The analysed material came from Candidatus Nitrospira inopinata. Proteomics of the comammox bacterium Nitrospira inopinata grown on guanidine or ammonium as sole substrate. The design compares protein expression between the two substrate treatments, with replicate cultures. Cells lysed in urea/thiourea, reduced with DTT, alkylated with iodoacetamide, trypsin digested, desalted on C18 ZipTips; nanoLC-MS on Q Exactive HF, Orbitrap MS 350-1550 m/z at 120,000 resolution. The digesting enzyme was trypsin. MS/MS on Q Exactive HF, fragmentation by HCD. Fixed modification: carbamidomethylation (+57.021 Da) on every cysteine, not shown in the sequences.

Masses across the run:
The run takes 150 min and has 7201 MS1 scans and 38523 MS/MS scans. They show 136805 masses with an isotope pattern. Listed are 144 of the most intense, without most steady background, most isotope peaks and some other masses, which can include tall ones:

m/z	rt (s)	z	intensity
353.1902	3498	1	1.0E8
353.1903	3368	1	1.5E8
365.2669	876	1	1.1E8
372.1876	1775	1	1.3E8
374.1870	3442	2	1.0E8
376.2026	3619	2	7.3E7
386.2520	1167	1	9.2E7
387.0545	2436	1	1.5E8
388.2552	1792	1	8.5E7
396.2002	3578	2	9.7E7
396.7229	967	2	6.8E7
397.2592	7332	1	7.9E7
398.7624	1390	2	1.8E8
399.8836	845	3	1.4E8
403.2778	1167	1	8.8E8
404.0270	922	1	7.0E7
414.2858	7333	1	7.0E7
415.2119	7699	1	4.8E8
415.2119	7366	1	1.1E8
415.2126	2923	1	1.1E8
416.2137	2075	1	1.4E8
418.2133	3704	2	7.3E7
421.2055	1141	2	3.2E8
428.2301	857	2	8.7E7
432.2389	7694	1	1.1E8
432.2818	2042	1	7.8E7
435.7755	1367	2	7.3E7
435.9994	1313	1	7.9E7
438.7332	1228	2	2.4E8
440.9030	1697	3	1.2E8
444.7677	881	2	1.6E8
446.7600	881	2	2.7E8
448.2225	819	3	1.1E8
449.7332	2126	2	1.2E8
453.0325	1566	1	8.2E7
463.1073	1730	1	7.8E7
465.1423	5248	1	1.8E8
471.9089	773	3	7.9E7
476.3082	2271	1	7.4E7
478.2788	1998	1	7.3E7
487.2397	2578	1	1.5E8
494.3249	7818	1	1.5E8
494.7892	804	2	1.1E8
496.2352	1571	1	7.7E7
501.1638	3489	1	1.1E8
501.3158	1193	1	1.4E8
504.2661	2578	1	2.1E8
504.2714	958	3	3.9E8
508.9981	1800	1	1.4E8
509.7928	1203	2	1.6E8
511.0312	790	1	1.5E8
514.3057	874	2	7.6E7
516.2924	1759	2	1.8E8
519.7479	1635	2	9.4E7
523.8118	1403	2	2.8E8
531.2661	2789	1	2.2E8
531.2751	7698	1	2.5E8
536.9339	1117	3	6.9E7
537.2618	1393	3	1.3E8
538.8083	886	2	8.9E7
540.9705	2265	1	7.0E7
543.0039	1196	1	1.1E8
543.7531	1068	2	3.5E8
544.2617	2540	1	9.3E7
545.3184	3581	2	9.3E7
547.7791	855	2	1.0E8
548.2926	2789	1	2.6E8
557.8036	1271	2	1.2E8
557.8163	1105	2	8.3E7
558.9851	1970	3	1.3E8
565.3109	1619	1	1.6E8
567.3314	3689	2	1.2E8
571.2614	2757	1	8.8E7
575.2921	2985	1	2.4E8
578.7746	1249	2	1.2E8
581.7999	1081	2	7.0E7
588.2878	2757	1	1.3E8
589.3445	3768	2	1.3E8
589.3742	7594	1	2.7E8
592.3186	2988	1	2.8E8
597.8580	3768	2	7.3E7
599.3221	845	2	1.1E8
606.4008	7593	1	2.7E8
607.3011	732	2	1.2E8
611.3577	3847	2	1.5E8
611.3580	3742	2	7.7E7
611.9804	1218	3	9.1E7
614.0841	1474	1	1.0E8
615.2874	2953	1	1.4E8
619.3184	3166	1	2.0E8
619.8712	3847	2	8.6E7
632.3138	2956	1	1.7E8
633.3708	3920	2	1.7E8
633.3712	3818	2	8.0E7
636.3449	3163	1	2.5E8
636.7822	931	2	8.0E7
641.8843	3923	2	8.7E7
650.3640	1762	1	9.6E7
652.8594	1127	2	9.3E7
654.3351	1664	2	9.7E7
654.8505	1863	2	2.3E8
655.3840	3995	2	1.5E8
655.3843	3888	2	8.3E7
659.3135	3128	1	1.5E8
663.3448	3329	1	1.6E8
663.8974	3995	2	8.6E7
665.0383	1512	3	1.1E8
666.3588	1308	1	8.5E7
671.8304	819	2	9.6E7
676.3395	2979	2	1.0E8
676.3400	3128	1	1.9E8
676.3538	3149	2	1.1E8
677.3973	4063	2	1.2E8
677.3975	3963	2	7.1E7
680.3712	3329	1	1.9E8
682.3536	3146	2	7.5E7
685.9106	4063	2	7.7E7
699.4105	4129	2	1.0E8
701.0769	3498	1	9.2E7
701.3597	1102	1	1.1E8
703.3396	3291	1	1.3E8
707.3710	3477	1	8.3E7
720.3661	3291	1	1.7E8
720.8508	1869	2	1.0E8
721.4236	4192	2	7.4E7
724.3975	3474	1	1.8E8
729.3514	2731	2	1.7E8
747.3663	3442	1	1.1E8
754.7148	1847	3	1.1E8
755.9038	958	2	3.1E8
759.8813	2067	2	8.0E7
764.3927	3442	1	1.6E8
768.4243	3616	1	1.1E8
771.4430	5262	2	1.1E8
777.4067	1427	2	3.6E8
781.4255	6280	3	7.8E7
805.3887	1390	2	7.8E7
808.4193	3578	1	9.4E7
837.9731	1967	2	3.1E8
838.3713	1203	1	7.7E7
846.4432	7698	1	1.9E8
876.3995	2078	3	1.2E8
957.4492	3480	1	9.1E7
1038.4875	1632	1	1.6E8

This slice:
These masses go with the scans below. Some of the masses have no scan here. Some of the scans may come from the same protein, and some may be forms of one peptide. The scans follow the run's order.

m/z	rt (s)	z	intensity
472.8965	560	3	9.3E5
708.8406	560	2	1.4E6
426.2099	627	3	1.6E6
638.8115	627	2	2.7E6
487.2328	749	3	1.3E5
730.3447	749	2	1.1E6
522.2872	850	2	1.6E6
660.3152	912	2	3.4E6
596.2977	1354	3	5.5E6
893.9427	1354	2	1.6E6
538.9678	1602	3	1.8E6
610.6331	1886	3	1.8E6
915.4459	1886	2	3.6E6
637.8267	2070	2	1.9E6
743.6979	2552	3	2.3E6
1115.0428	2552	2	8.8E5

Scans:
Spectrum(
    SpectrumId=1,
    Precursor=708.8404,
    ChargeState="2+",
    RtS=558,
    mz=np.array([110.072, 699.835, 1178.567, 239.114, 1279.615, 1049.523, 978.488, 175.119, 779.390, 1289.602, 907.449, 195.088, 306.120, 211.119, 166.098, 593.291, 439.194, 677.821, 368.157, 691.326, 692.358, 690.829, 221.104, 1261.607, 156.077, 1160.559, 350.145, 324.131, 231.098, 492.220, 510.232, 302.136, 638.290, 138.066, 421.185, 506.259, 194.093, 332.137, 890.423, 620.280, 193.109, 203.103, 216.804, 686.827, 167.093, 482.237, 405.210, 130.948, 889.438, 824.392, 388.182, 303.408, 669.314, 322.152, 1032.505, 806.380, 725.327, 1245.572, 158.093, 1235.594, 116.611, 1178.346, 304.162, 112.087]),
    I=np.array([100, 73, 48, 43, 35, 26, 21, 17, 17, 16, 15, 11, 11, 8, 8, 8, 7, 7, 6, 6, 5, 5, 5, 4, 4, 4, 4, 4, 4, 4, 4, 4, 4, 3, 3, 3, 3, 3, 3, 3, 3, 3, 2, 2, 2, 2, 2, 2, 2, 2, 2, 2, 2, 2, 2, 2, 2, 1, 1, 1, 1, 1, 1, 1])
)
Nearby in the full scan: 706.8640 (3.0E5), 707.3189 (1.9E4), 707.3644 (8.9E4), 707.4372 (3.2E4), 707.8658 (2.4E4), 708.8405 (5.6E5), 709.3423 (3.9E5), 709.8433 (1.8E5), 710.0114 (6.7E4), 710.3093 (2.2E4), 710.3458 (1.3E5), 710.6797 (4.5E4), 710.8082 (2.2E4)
Interpreted peaks: y1 (175.119) | y2 (304.162) | y3 (405.210) | y4 (506.259) | y5 (593.291) | y6 (692.358) | y7 (779.390) | y8 (907.449) | y9 (978.488) | y10 (1049.523) | y11 (1178.567) | y12 (1279.615) | b2 (239.114) | b3 (368.157) | b4 (439.194) | b5 (510.232) | b6 (638.290) | b7 (725.327) | b8 (824.392) | y1-NH3 (158.093) | y3-NH3 (388.182) | y8-H2O (889.438) | y8-NH3 (890.423) | y10-NH3 (1032.505) | y11-H2O (1160.559) | y12-H2O (1261.607) | b2-H2O (221.104) | b3-H2O (350.145) | b4-H2O (421.185) | b5-H2O (492.220) | b6-H2O (620.280) | b8-H2O (806.380) | a2 (211.119) | a5 (482.237) | parent-H2O²⁺ (699.835) | internal TT (203.103) | internal TE (231.098) | internal TEA (302.136) | imm(H) (110.072) | imm(R-NH3) (112.087)
Peptide matches:
#1 HTEAAQSVSTTER, 0.99

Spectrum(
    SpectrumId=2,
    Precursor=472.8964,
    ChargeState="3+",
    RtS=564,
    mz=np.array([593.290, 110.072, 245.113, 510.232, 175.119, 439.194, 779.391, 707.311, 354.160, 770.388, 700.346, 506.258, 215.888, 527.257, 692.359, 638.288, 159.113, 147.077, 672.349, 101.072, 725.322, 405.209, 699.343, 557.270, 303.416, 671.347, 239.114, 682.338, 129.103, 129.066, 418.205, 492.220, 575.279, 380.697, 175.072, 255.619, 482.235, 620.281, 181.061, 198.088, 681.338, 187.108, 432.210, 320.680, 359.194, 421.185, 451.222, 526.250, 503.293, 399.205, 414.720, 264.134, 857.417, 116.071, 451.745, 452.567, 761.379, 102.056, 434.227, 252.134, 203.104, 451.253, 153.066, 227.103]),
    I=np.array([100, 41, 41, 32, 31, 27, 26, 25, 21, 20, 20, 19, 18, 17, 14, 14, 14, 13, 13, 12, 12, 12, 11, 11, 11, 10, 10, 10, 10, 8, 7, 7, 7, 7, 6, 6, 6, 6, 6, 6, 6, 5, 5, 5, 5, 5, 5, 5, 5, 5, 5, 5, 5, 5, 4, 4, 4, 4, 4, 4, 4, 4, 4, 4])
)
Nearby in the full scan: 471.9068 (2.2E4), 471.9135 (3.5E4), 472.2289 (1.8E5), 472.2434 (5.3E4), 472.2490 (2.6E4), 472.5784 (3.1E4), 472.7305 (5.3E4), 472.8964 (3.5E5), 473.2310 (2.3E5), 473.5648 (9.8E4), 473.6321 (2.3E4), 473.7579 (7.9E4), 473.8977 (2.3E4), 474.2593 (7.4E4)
Same neutral mass as scan 1, at another charge and at about the same time. Recurring here: that scan's b6, b7, y1, y3, y4, y5, y6 and y7.
Interpreted peaks: y1 (175.119) | y3 (405.209) | y4 (506.258) | y5 (593.290) | y6 (692.359) | y7 (779.391) | b2 (239.114) | b4 (439.194) | b5 (510.232) | b5²⁺ (255.619) | b6 (638.288) | b7 (725.322) | y5-H2O (575.279) | y7-H2O (761.379) | b4-H2O (421.185) | b5-H2O (492.220) | b6-H2O (620.281) | b7-H2O (707.311) | b7-H2O²⁺ (354.160) | a5 (482.235) | internal SV-CO (159.113) | internal SV (187.108) | internal TT (203.104) | imm(Q) (101.072) | imm(E) (102.056) | imm(H) (110.072)
Peptide matches:
#1 HTEAAQSVSTTER, 0.99

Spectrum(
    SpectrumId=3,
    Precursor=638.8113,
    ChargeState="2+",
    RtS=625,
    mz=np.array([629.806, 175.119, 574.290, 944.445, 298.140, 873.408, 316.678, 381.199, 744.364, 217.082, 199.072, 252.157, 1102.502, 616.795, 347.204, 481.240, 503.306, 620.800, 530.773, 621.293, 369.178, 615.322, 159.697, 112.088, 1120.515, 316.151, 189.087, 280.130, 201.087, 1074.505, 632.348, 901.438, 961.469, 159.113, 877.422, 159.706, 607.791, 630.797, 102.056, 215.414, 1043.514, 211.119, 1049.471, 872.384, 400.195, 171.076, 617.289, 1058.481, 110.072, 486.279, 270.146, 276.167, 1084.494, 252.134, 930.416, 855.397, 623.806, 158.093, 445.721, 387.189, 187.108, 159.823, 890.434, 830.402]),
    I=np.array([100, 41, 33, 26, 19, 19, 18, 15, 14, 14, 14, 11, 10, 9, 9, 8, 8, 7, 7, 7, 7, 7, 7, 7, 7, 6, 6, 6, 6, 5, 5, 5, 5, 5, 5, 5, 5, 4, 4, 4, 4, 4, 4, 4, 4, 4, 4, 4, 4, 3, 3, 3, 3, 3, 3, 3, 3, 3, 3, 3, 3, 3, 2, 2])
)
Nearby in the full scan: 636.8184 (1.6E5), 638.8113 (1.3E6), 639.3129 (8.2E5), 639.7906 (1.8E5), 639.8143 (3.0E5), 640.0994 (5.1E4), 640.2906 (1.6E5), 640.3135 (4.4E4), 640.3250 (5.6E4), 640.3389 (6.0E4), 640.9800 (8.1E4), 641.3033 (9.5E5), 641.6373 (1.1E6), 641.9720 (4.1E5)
Interpreted peaks: y1 (175.119) | y2 (276.167) | y3 (347.204) | y4 (503.306) | y5 (632.348) | y5²⁺ (316.678) | y6²⁺ (381.199) | y7 (890.434) | y7²⁺ (445.721) | y8 (961.469) | y8²⁺ (481.240) | y9²⁺ (530.773) | y10²⁺ (574.290) | b2 (217.082) | b3 (316.151) | b4 (387.189) | b8 (930.416) | b10 (1102.502) | y1-NH3 (158.093) | y4-NH3 (486.279) | y5-NH3 (615.322) | y6-NH3 (744.364) | y7-NH3 (873.408) | y8-NH3 (944.445) | y9-NH3 (1043.514) | b2-H2O (199.072) | b3-H2O (298.140) | b4-H2O (369.178) | b10-H2O (1084.494) | a1 (102.056) | a2 (189.087) | a10 (1074.505) | parent-H2O²⁺ (629.806) | internal SV-CO (159.113) | internal SV (187.108) | internal AE (201.087) | imm(R-NH3) (112.088)
Peptide matches:
#1 ESVAEEERATR, 0.99

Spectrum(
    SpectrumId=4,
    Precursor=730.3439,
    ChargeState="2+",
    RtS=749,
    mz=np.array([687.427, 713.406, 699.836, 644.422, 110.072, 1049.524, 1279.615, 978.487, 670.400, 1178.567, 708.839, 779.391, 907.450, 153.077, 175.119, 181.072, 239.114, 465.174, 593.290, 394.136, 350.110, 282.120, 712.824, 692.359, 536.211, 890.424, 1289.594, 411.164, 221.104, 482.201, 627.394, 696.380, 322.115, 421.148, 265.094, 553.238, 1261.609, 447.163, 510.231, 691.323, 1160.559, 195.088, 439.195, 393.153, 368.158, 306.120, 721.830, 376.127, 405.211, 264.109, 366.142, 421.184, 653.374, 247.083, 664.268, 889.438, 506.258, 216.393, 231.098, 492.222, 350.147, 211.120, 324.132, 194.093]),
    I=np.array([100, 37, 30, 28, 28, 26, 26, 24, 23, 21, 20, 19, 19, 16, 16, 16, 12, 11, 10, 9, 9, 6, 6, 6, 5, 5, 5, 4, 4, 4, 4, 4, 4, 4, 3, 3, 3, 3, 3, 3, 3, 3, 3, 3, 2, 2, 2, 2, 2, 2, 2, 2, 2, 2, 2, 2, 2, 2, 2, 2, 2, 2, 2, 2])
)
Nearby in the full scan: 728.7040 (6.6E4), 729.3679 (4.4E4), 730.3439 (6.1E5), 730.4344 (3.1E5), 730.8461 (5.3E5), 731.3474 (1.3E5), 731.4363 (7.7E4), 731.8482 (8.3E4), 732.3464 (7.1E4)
Against scan 2, this peptide measures about 43.01 Da heavier. Shared peaks include scan 2's y1, y3, y4, y5, y6 and y7. Shifted by that mass: that scan's b2 to 282.120, b4 to 482.201, b5 to 553.238.
Interpreted peaks: y1 (175.119) | y3 (405.211) | y4 (506.258) | y5 (593.290) | y6 (692.359) | y7 (779.391) | y8 (907.450) | y9 (978.487) | y10 (1049.524) | y11 (1178.567) | y12 (1279.615) | b1 (181.072) | b2 (282.120) | b3 (411.164) | b4 (482.201) | b5 (553.238) | y8-H2O (889.438) | y8-NH3 (890.424) | y11-H2O (1160.559) | y12-H2O (1261.609) | b2-H2O (264.109) | b3-H2O (393.153) | b6-NH3 (664.268) | a1 (153.077) | parent-NH3²⁺ (721.830) | internal TE (231.098) | imm(H) (110.072)
Peptide matches:
#1 [+43.0058]-HTEAAQSVSTTER, 0.90

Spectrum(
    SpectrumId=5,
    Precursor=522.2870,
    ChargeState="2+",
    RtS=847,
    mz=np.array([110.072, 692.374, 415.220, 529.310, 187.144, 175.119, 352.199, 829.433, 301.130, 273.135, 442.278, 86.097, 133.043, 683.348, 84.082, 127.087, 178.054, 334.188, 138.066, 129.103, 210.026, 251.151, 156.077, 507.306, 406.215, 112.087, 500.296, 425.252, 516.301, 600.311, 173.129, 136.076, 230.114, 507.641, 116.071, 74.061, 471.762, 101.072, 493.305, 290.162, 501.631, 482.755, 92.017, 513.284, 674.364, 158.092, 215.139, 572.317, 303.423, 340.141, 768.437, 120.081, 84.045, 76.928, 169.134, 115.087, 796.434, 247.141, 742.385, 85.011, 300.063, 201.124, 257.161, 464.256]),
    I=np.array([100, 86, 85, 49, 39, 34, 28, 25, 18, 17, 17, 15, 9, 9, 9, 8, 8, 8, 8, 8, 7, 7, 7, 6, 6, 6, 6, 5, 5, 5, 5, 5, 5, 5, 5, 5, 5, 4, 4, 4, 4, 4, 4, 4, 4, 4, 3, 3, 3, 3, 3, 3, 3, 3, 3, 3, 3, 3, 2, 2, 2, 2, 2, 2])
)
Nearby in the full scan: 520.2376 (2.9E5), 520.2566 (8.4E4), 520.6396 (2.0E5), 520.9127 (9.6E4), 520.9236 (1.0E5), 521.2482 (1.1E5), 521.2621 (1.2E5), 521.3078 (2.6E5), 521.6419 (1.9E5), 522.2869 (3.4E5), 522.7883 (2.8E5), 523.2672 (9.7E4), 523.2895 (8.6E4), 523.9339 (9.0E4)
Interpreted peaks: y1 (175.119) | y4 (442.278) | y5 (529.310) | y6 (692.374) | y7 (829.433) | y7²⁺ (415.220) | y8²⁺ (471.762) | b2 (215.139) | b3 (352.199) | y1-NH3 (158.092) | y2-NH3 (257.161) | y4-NH3 (425.252) | y6-H2O (674.364) | y7-H2O²⁺ (406.215) | b3-H2O (334.188) | a1 (74.061) | a2 (187.144) | parent-H2O²⁺ (513.284) | internal LH (251.151) | internal HY-CO (273.135) | internal HY (301.130) | imm(L/I) (86.097) | imm(H) (110.072) | imm(R-NH3) (112.087) | imm(Y) (136.076)
Peptide matches:
#1 TLHYSPAVR, 0.99

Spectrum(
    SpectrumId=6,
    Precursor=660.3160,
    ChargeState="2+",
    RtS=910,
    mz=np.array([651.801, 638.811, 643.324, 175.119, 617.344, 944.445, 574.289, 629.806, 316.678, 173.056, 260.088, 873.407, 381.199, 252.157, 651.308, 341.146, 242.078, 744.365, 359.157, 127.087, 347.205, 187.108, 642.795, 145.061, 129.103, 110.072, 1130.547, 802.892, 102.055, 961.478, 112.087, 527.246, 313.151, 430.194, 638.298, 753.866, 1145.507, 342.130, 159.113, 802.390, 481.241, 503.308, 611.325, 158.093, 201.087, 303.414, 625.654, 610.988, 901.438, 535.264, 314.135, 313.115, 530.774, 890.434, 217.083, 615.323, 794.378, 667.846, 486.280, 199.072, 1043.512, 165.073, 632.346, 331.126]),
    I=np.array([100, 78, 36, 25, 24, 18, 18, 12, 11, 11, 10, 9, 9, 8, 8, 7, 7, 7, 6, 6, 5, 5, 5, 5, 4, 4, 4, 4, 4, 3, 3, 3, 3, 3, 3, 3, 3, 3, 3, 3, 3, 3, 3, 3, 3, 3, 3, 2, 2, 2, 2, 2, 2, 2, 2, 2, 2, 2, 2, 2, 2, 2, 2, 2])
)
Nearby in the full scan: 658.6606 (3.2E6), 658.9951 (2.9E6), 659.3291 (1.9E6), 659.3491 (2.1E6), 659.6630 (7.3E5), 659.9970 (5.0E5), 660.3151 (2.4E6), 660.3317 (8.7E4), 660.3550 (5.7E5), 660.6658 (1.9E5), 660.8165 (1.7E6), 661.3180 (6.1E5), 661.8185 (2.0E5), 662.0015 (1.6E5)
Against scan 3, the neutral mass is about 43.01 Da heavier. Recurring here: scan 3's y5, y5²⁺, y6²⁺, y7, y8, y8²⁺, y9²⁺ and y10²⁺. Moved by the same mass: that scan's b2 to 260.088, b3 to 359.157, b4 to 430.194, b10 to 1145.507.
Interpreted peaks: y1 (175.119) | y3 (347.205) | y4 (503.308) | y5 (632.346) | y5²⁺ (316.678) | y6²⁺ (381.199) | y7 (890.434) | y8 (961.478) | y8²⁺ (481.241) | y9²⁺ (530.774) | y10²⁺ (574.289) | b1 (173.056) | b2 (260.088) | b3 (359.157) | b4 (430.194) | b10 (1145.507) | y1-NH3 (158.093) | y4-NH3 (486.280) | y5-NH3 (615.323) | y6-NH3 (744.365) | y7-NH3 (873.407) | y8-NH3 (944.445) | y9-NH3 (1043.512) | y10-NH3 (1130.547) | b2-H2O (242.078) | b3-H2O (341.146) | a1 (145.061) | parent-H2O²⁺ (651.308) | parent-NH3²⁺ (651.801) | internal SV-CO (159.113) | internal SV (187.108) | internal AE (201.087) | imm(E) (102.055) | imm(R-NH3) (112.087)
Peptide matches:
#1 [+43.0058]-ESVAEEERATR, 0.90

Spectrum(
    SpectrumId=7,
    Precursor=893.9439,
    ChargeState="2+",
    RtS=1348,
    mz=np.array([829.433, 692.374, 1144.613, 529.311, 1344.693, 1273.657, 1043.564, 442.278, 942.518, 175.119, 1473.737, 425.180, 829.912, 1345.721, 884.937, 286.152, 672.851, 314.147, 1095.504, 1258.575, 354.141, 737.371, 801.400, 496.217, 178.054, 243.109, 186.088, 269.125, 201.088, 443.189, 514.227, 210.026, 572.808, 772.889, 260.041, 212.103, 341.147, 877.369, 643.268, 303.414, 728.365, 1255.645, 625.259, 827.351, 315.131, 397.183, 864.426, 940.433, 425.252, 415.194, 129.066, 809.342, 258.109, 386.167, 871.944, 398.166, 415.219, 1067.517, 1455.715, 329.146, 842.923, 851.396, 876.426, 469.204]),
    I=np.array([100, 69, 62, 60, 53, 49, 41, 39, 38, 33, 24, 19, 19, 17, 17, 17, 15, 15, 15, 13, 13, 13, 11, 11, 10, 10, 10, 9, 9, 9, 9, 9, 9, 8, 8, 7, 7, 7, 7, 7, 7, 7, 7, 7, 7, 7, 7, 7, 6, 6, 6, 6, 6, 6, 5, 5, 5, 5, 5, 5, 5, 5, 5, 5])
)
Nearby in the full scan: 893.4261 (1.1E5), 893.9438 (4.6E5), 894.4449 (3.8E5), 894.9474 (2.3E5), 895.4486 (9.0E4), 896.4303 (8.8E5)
Relative to scan 5, this peptide measures about 743.31 Da heavier. Shared peaks include that scan's y1, y4, y5, y6 and y7. Shifted by that mass: scan 5's b3 to 1095.504 (b12 here).
Interpreted peaks: y1 (175.119) | y4 (442.278) | y5 (529.311) | y6 (692.374) | y7 (829.433) | y8 (942.518) | y9 (1043.564) | y10 (1144.613) | y10²⁺ (572.808) | y11 (1273.657) | y12 (1344.693) | y12²⁺ (672.851) | y13 (1473.737) | y13²⁺ (737.371) | y14²⁺ (772.889) | y15²⁺ (801.400) | y16²⁺ (829.912) | b2 (129.066) | b3 (186.088) | b4 (243.109) | b5 (314.147) | b6 (443.189) | b7 (514.227) | b8 (643.268) | b12 (1095.504) | b13 (1258.575) | y4-NH3 (425.252) | y11-H2O (1255.645) | y13-H2O (1455.715) | y13-H2O²⁺ (728.365) | b6-H2O (425.180) | b7-H2O (496.217) | b8-H2O (625.259) | b10-H2O (827.351) | b11-H2O (940.433) | a5 (286.152) | a6 (415.194) | a12 (1067.517) | parent-H2O²⁺ (884.937) | internal AE (201.088) | internal GAE (258.109) | internal GGAE (315.131) | internal GAEA (329.146)
Peptide matches:
#1 GAGGAEAETTLHYSPAVR, 0.99

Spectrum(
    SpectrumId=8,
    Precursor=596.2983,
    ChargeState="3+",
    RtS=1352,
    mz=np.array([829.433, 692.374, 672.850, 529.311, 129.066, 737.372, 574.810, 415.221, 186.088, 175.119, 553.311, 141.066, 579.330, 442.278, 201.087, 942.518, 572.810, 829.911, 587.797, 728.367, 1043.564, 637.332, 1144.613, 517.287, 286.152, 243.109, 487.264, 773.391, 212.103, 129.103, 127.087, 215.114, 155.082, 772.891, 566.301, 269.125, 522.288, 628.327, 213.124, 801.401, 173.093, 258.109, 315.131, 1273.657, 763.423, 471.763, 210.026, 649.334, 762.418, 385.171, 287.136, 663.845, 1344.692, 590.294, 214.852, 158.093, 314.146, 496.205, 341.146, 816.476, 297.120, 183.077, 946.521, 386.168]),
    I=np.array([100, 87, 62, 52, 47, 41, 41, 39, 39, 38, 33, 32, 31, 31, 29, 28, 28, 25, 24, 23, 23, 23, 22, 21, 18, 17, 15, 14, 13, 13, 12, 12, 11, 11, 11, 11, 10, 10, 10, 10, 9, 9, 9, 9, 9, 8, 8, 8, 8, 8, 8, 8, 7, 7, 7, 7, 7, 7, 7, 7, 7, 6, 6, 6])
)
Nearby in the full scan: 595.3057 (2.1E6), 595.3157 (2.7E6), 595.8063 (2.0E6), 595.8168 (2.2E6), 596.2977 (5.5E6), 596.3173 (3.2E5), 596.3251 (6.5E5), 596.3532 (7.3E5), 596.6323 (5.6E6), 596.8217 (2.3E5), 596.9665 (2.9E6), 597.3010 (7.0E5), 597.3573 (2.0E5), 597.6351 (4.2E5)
The same neutral mass as scan 7, in a different charge state and at about the same time. Shared peaks include scan 7's y10²⁺, y11, y12, y12²⁺, y13²⁺, y14²⁺, y15²⁺ and y16²⁺.
Interpreted peaks: y1 (175.119) | y4 (442.278) | y5 (529.311) | y6 (692.374) | y7 (829.433) | y7²⁺ (415.221) | y8 (942.518) | y8²⁺ (471.763) | y9 (1043.564) | y9²⁺ (522.288) | y10 (1144.613) | y10²⁺ (572.810) | y11 (1273.657) | y11²⁺ (637.332) | y12 (1344.692) | y12²⁺ (672.850) | y13²⁺ (737.372) | y14²⁺ (772.891) | y15²⁺ (801.401) | y16²⁺ (829.911) | b2 (129.066) | b3 (186.088) | b4 (243.109) | b5 (314.146) | y11-H2O²⁺ (628.327) | y12-H2O²⁺ (663.845) | y13-H2O²⁺ (728.367) | a3 (158.093) | a4 (215.114) | a5 (286.152) | parent-H2O³⁺ (590.294) | internal AE-CO (173.093) | internal AE-H2O (183.077) | internal AE (201.087) | internal GAE (258.109) | internal GGAE (315.131) | y14²⁺ iso1 (773.391)
Peptide matches:
#1 GAGGAEAETTLHYSPAVR, 0.99

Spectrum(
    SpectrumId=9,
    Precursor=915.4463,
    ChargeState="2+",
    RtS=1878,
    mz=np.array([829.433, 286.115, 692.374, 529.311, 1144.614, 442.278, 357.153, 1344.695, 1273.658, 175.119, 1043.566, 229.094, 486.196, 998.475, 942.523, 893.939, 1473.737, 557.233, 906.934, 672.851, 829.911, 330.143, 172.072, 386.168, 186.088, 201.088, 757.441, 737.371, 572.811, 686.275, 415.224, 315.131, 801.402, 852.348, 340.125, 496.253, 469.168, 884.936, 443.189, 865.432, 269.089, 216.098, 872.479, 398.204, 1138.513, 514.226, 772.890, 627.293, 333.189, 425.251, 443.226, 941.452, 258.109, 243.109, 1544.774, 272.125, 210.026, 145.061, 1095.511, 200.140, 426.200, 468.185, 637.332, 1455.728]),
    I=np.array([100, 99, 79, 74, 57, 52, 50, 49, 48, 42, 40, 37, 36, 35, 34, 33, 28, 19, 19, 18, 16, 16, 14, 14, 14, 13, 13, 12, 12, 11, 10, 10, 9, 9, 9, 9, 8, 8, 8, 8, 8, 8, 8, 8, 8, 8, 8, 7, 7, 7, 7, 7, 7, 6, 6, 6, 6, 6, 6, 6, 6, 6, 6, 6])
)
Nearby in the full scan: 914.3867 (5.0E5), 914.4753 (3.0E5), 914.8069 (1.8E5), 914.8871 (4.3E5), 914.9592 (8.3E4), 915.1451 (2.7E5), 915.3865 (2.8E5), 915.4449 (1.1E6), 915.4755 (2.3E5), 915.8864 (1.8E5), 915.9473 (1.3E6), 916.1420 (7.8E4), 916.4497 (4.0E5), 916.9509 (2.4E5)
Relative to scan 7, the neutral mass is about 43.00 Da heavier. Shared peaks include that scan's y11, y12, y12²⁺, y13, y13²⁺, y14²⁺, y15²⁺ and y16²⁺. Moved by the same mass: that scan's b2 to 172.072, b3 to 229.094, b4 to 286.115, b5 to 357.153, b6 to 486.196.
Interpreted peaks: y1 (175.119) | y4 (442.278) | y5 (529.311) | y6 (692.374) | y7 (829.433) | y8 (942.523) | y9 (1043.566) | y10 (1144.614) | y10²⁺ (572.811) | y11 (1273.658) | y11²⁺ (637.332) | y12 (1344.695) | y12²⁺ (672.851) | y13 (1473.737) | y13²⁺ (737.371) | y14 (1544.774) | y14²⁺ (772.890) | y15²⁺ (801.402) | y16²⁺ (829.911) | y17²⁺ (865.432) | b2 (172.072) | b3 (229.094) | b4 (286.115) | b5 (357.153) | b6 (486.196) | b7 (557.233) | b8 (686.275) | b12 (1138.513) | y4-NH3 (425.251) | y13-H2O (1455.728) | b6-H2O (468.185) | parent-NH3²⁺ (906.934) | internal AGG (186.088) | internal AE (201.088) | internal GAE (258.109) | internal AEA (272.125) | internal GGAE (315.131)
Peptide matches:
#1 [+43.0058]-GAGGAEAETTLHYSPAVR, 0.90

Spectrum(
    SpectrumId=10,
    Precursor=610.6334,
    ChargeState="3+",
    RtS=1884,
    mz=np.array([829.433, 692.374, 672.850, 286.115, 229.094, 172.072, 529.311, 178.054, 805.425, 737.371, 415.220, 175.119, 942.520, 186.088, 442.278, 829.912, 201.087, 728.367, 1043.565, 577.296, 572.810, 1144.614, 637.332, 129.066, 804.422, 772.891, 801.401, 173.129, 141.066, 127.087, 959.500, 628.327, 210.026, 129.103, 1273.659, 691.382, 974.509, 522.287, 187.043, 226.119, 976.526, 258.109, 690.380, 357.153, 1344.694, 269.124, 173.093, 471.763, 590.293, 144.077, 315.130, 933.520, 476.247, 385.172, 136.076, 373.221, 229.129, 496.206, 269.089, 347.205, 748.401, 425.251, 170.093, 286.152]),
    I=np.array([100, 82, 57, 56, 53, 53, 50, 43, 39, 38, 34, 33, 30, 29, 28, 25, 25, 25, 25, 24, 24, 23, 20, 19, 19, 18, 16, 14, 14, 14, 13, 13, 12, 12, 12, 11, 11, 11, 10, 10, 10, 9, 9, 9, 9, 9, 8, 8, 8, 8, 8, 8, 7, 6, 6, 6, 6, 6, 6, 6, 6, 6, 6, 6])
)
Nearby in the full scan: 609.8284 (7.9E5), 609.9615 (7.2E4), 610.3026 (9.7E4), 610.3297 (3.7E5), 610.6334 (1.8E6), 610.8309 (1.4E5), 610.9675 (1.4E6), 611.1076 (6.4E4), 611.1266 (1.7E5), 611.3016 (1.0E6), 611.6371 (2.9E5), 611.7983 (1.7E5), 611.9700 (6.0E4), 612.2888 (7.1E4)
The same neutral mass as scan 9, in a different charge state and at about the same time. Shared peaks include scan 9's y11, y11²⁺, y12, y12²⁺, y13²⁺, y14²⁺, y15²⁺ and y16²⁺.
Interpreted peaks: y1 (175.119) | y4 (442.278) | y5 (529.311) | y6 (692.374) | y7 (829.433) | y7²⁺ (415.220) | y8 (942.520) | y8²⁺ (471.763) | y9 (1043.565) | y9²⁺ (522.287) | y10 (1144.614) | y10²⁺ (572.810) | y11 (1273.659) | y11²⁺ (637.332) | y12 (1344.694) | y12²⁺ (672.850) | y13²⁺ (737.371) | y14²⁺ (772.891) | y15²⁺ (801.401) | y16²⁺ (829.912) | b2 (172.072) | b3 (229.094) | b4 (286.115) | b5 (357.153) | y4-NH3 (425.251) | y11-H2O²⁺ (628.327) | y13-H2O²⁺ (728.367) | a2 (144.077) | internal AG (129.066) | internal AE-CO (173.093) | internal AGG (186.088) | internal AE (201.087) | internal GAE (258.109) | internal GGAE (315.130) | imm(Y) (136.076)
Peptide matches:
#1 [+43.0058]-GAGGAEAETTLHYSPAVR, 0.85

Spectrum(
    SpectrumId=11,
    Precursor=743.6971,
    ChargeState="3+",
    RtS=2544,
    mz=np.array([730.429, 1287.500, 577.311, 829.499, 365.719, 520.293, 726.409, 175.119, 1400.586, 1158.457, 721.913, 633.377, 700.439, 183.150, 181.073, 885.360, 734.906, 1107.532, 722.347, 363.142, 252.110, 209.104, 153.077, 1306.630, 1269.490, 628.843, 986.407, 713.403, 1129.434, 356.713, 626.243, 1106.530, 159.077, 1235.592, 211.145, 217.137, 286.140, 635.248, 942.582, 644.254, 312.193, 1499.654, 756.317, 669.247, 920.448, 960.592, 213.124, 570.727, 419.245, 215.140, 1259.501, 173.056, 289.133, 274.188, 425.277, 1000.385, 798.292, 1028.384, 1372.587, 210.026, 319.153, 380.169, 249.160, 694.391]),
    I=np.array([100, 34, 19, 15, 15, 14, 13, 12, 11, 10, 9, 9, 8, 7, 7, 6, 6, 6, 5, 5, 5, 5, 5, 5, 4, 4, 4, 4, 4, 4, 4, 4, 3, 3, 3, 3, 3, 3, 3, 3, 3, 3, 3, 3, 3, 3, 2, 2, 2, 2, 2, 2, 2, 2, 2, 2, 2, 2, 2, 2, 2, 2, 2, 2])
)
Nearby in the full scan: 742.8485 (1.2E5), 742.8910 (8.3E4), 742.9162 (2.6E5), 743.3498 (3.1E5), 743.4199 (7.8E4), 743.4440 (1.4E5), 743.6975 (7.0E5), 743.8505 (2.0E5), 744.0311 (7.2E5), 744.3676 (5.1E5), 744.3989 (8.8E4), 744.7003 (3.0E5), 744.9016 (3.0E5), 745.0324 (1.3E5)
Interpreted peaks: y1 (175.119) | y3 (419.245) | y4 (520.293) | y5 (633.377) | y6 (730.429) | y6²⁺ (365.719) | y7 (829.499) | y8 (942.582) | b2 (159.077) | b7 (756.317) | b8 (885.360) | b9 (986.407) | b11 (1158.457) | b12 (1287.500) | b12²⁺ (644.254) | b13 (1400.586) | b14 (1499.654) | y2-NH3 (289.133) | y6-NH3 (713.403) | y6-H2O²⁺ (356.713) | b11-H2O²⁺ (570.727) | b12-H2O (1269.490) | b12-H2O²⁺ (635.248) | a12 (1259.501) | a13 (1372.587) | internal GD (173.056) | internal PL-CO (183.150) | internal PL (211.145) | internal LT (215.140) | internal PLT (312.193) | internal PLTL (425.277)
Peptide matches:
#1 SATTEEHETGDEIVPLTLMR, 0.99

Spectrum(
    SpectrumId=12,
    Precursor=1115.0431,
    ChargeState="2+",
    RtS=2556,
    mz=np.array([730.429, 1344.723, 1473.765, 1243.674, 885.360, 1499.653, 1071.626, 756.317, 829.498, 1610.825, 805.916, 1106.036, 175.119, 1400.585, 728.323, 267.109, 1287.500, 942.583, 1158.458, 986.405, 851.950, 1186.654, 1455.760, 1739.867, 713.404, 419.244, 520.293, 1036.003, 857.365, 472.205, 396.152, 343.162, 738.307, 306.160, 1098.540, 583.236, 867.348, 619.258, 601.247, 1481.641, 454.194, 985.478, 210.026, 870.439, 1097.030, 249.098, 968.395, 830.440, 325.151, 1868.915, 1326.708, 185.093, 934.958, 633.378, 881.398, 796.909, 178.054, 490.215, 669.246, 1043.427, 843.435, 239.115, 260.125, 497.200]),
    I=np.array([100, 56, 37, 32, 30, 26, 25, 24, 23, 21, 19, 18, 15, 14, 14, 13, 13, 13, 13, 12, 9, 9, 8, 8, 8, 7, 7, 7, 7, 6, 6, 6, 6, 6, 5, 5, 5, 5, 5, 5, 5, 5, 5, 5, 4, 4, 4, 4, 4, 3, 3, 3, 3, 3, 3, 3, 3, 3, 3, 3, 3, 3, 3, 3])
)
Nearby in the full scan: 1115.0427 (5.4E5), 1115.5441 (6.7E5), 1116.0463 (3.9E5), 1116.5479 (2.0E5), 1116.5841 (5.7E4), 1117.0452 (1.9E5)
The same neutral mass as scan 11, at another charge and at about the same time. The peaks in common include scan 11's b14, y1, y3, y4, y5, y6, y7 and y8.
Interpreted peaks: y1 (175.119) | y2 (306.160) | y3 (419.244) | y4 (520.293) | y5 (633.378) | y6 (730.429) | y7 (829.498) | y8 (942.583) | y9 (1071.626) | y10 (1186.654) | y11 (1243.674) | y12 (1344.723) | y13 (1473.765) | y14 (1610.825) | y14²⁺ (805.916) | y15 (1739.867) | y15²⁺ (870.439) | y16 (1868.915) | y16²⁺ (934.958) | y17²⁺ (985.478) | y18²⁺ (1036.003) | b3 (260.125) | b5 (490.215) | b6 (619.258) | b7 (756.317) | b8 (885.360) | b9 (986.405) | b10 (1043.427) | b11 (1158.458) | b12 (1287.500) | b13 (1400.585) | b14 (1499.653) | y6-NH3 (713.404) | y12-H2O (1326.708) | y13-H2O (1455.760) | y14-H2O²⁺ (796.909) | b4-H2O (343.162) | b5-H2O (472.205) | b6-H2O (601.247) | b7-H2O (738.307) | b8-H2O (867.348) | b9-H2O (968.395) | b14-H2O (1481.641) | a7 (728.323) | a8 (857.365) | parent-H2O²⁺ (1106.036) | internal EH-CO (239.115) | internal EH-H2O (249.098) | internal EH (267.109) | internal EEH (396.152) | internal TEEH (497.200)
Peptide matches:
#1 SATTEEHETGDEIVPLTLMR, 0.99

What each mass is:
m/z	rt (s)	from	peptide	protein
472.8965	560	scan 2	HTEAAQSVSTTER	Dihydrolipoamide acetyltransferase component of pyruvate dehydrogenase complex (A0A0S4KWC8)
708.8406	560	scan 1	HTEAAQSVSTTER	Dihydrolipoamide acetyltransferase component of pyruvate dehydrogenase complex (A0A0S4KWC8)
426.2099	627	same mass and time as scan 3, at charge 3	ESVAEEERATR	Dihydrolipoamide acetyltransferase component of pyruvate dehydrogenase complex (A0A0S4KWC8)
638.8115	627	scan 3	ESVAEEERATR	Dihydrolipoamide acetyltransferase component of pyruvate dehydrogenase complex (A0A0S4KWC8)
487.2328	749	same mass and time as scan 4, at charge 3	[+43.0058]-HTEAAQSVSTTER	Dihydrolipoamide acetyltransferase component of pyruvate dehydrogenase complex (A0A0S4KWC8)
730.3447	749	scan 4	[+43.0058]-HTEAAQSVSTTER	Dihydrolipoamide acetyltransferase component of pyruvate dehydrogenase complex (A0A0S4KWC8)
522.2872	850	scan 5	TLHYSPAVR	Dihydrolipoamide acetyltransferase component of pyruvate dehydrogenase complex (A0A0S4KWC8)
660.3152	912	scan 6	[+43.0058]-ESVAEEERATR	Dihydrolipoamide acetyltransferase component of pyruvate dehydrogenase complex (A0A0S4KWC8)
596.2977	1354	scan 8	GAGGAEAETTLHYSPAVR	Dihydrolipoamide acetyltransferase component of pyruvate dehydrogenase complex (A0A0S4KWC8)
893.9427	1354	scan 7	GAGGAEAETTLHYSPAVR	Dihydrolipoamide acetyltransferase component of pyruvate dehydrogenase complex (A0A0S4KWC8)
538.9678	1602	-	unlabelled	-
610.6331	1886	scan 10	[+43.0058]-GAGGAEAETTLHYSPAVR	Dihydrolipoamide acetyltransferase component of pyruvate dehydrogenase complex (A0A0S4KWC8)
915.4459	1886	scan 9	[+43.0058]-GAGGAEAETTLHYSPAVR	Dihydrolipoamide acetyltransferase component of pyruvate dehydrogenase complex (A0A0S4KWC8)
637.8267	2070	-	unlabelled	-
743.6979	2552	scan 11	SATTEEHETGDEIVPLTLMR	Dihydrolipoamide acetyltransferase component of pyruvate dehydrogenase complex (A0A0S4KWC8)
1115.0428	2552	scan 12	SATTEEHETGDEIVPLTLMR	Dihydrolipoamide acetyltransferase component of pyruvate dehydrogenase complex (A0A0S4KWC8)

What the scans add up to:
- Scans 1, 2, 3, 4, 5, 6, 7, 8, 9, 10, 11 and 12: 5 peptides of Dihydrolipoamide acetyltransferase component of pyruvate dehydrogenase complex (NITINOP_0947, A0A0S4KWC8, Candidatus Nitrospira). These scans cover residues 97-125 and 160-192 of its 401 residues.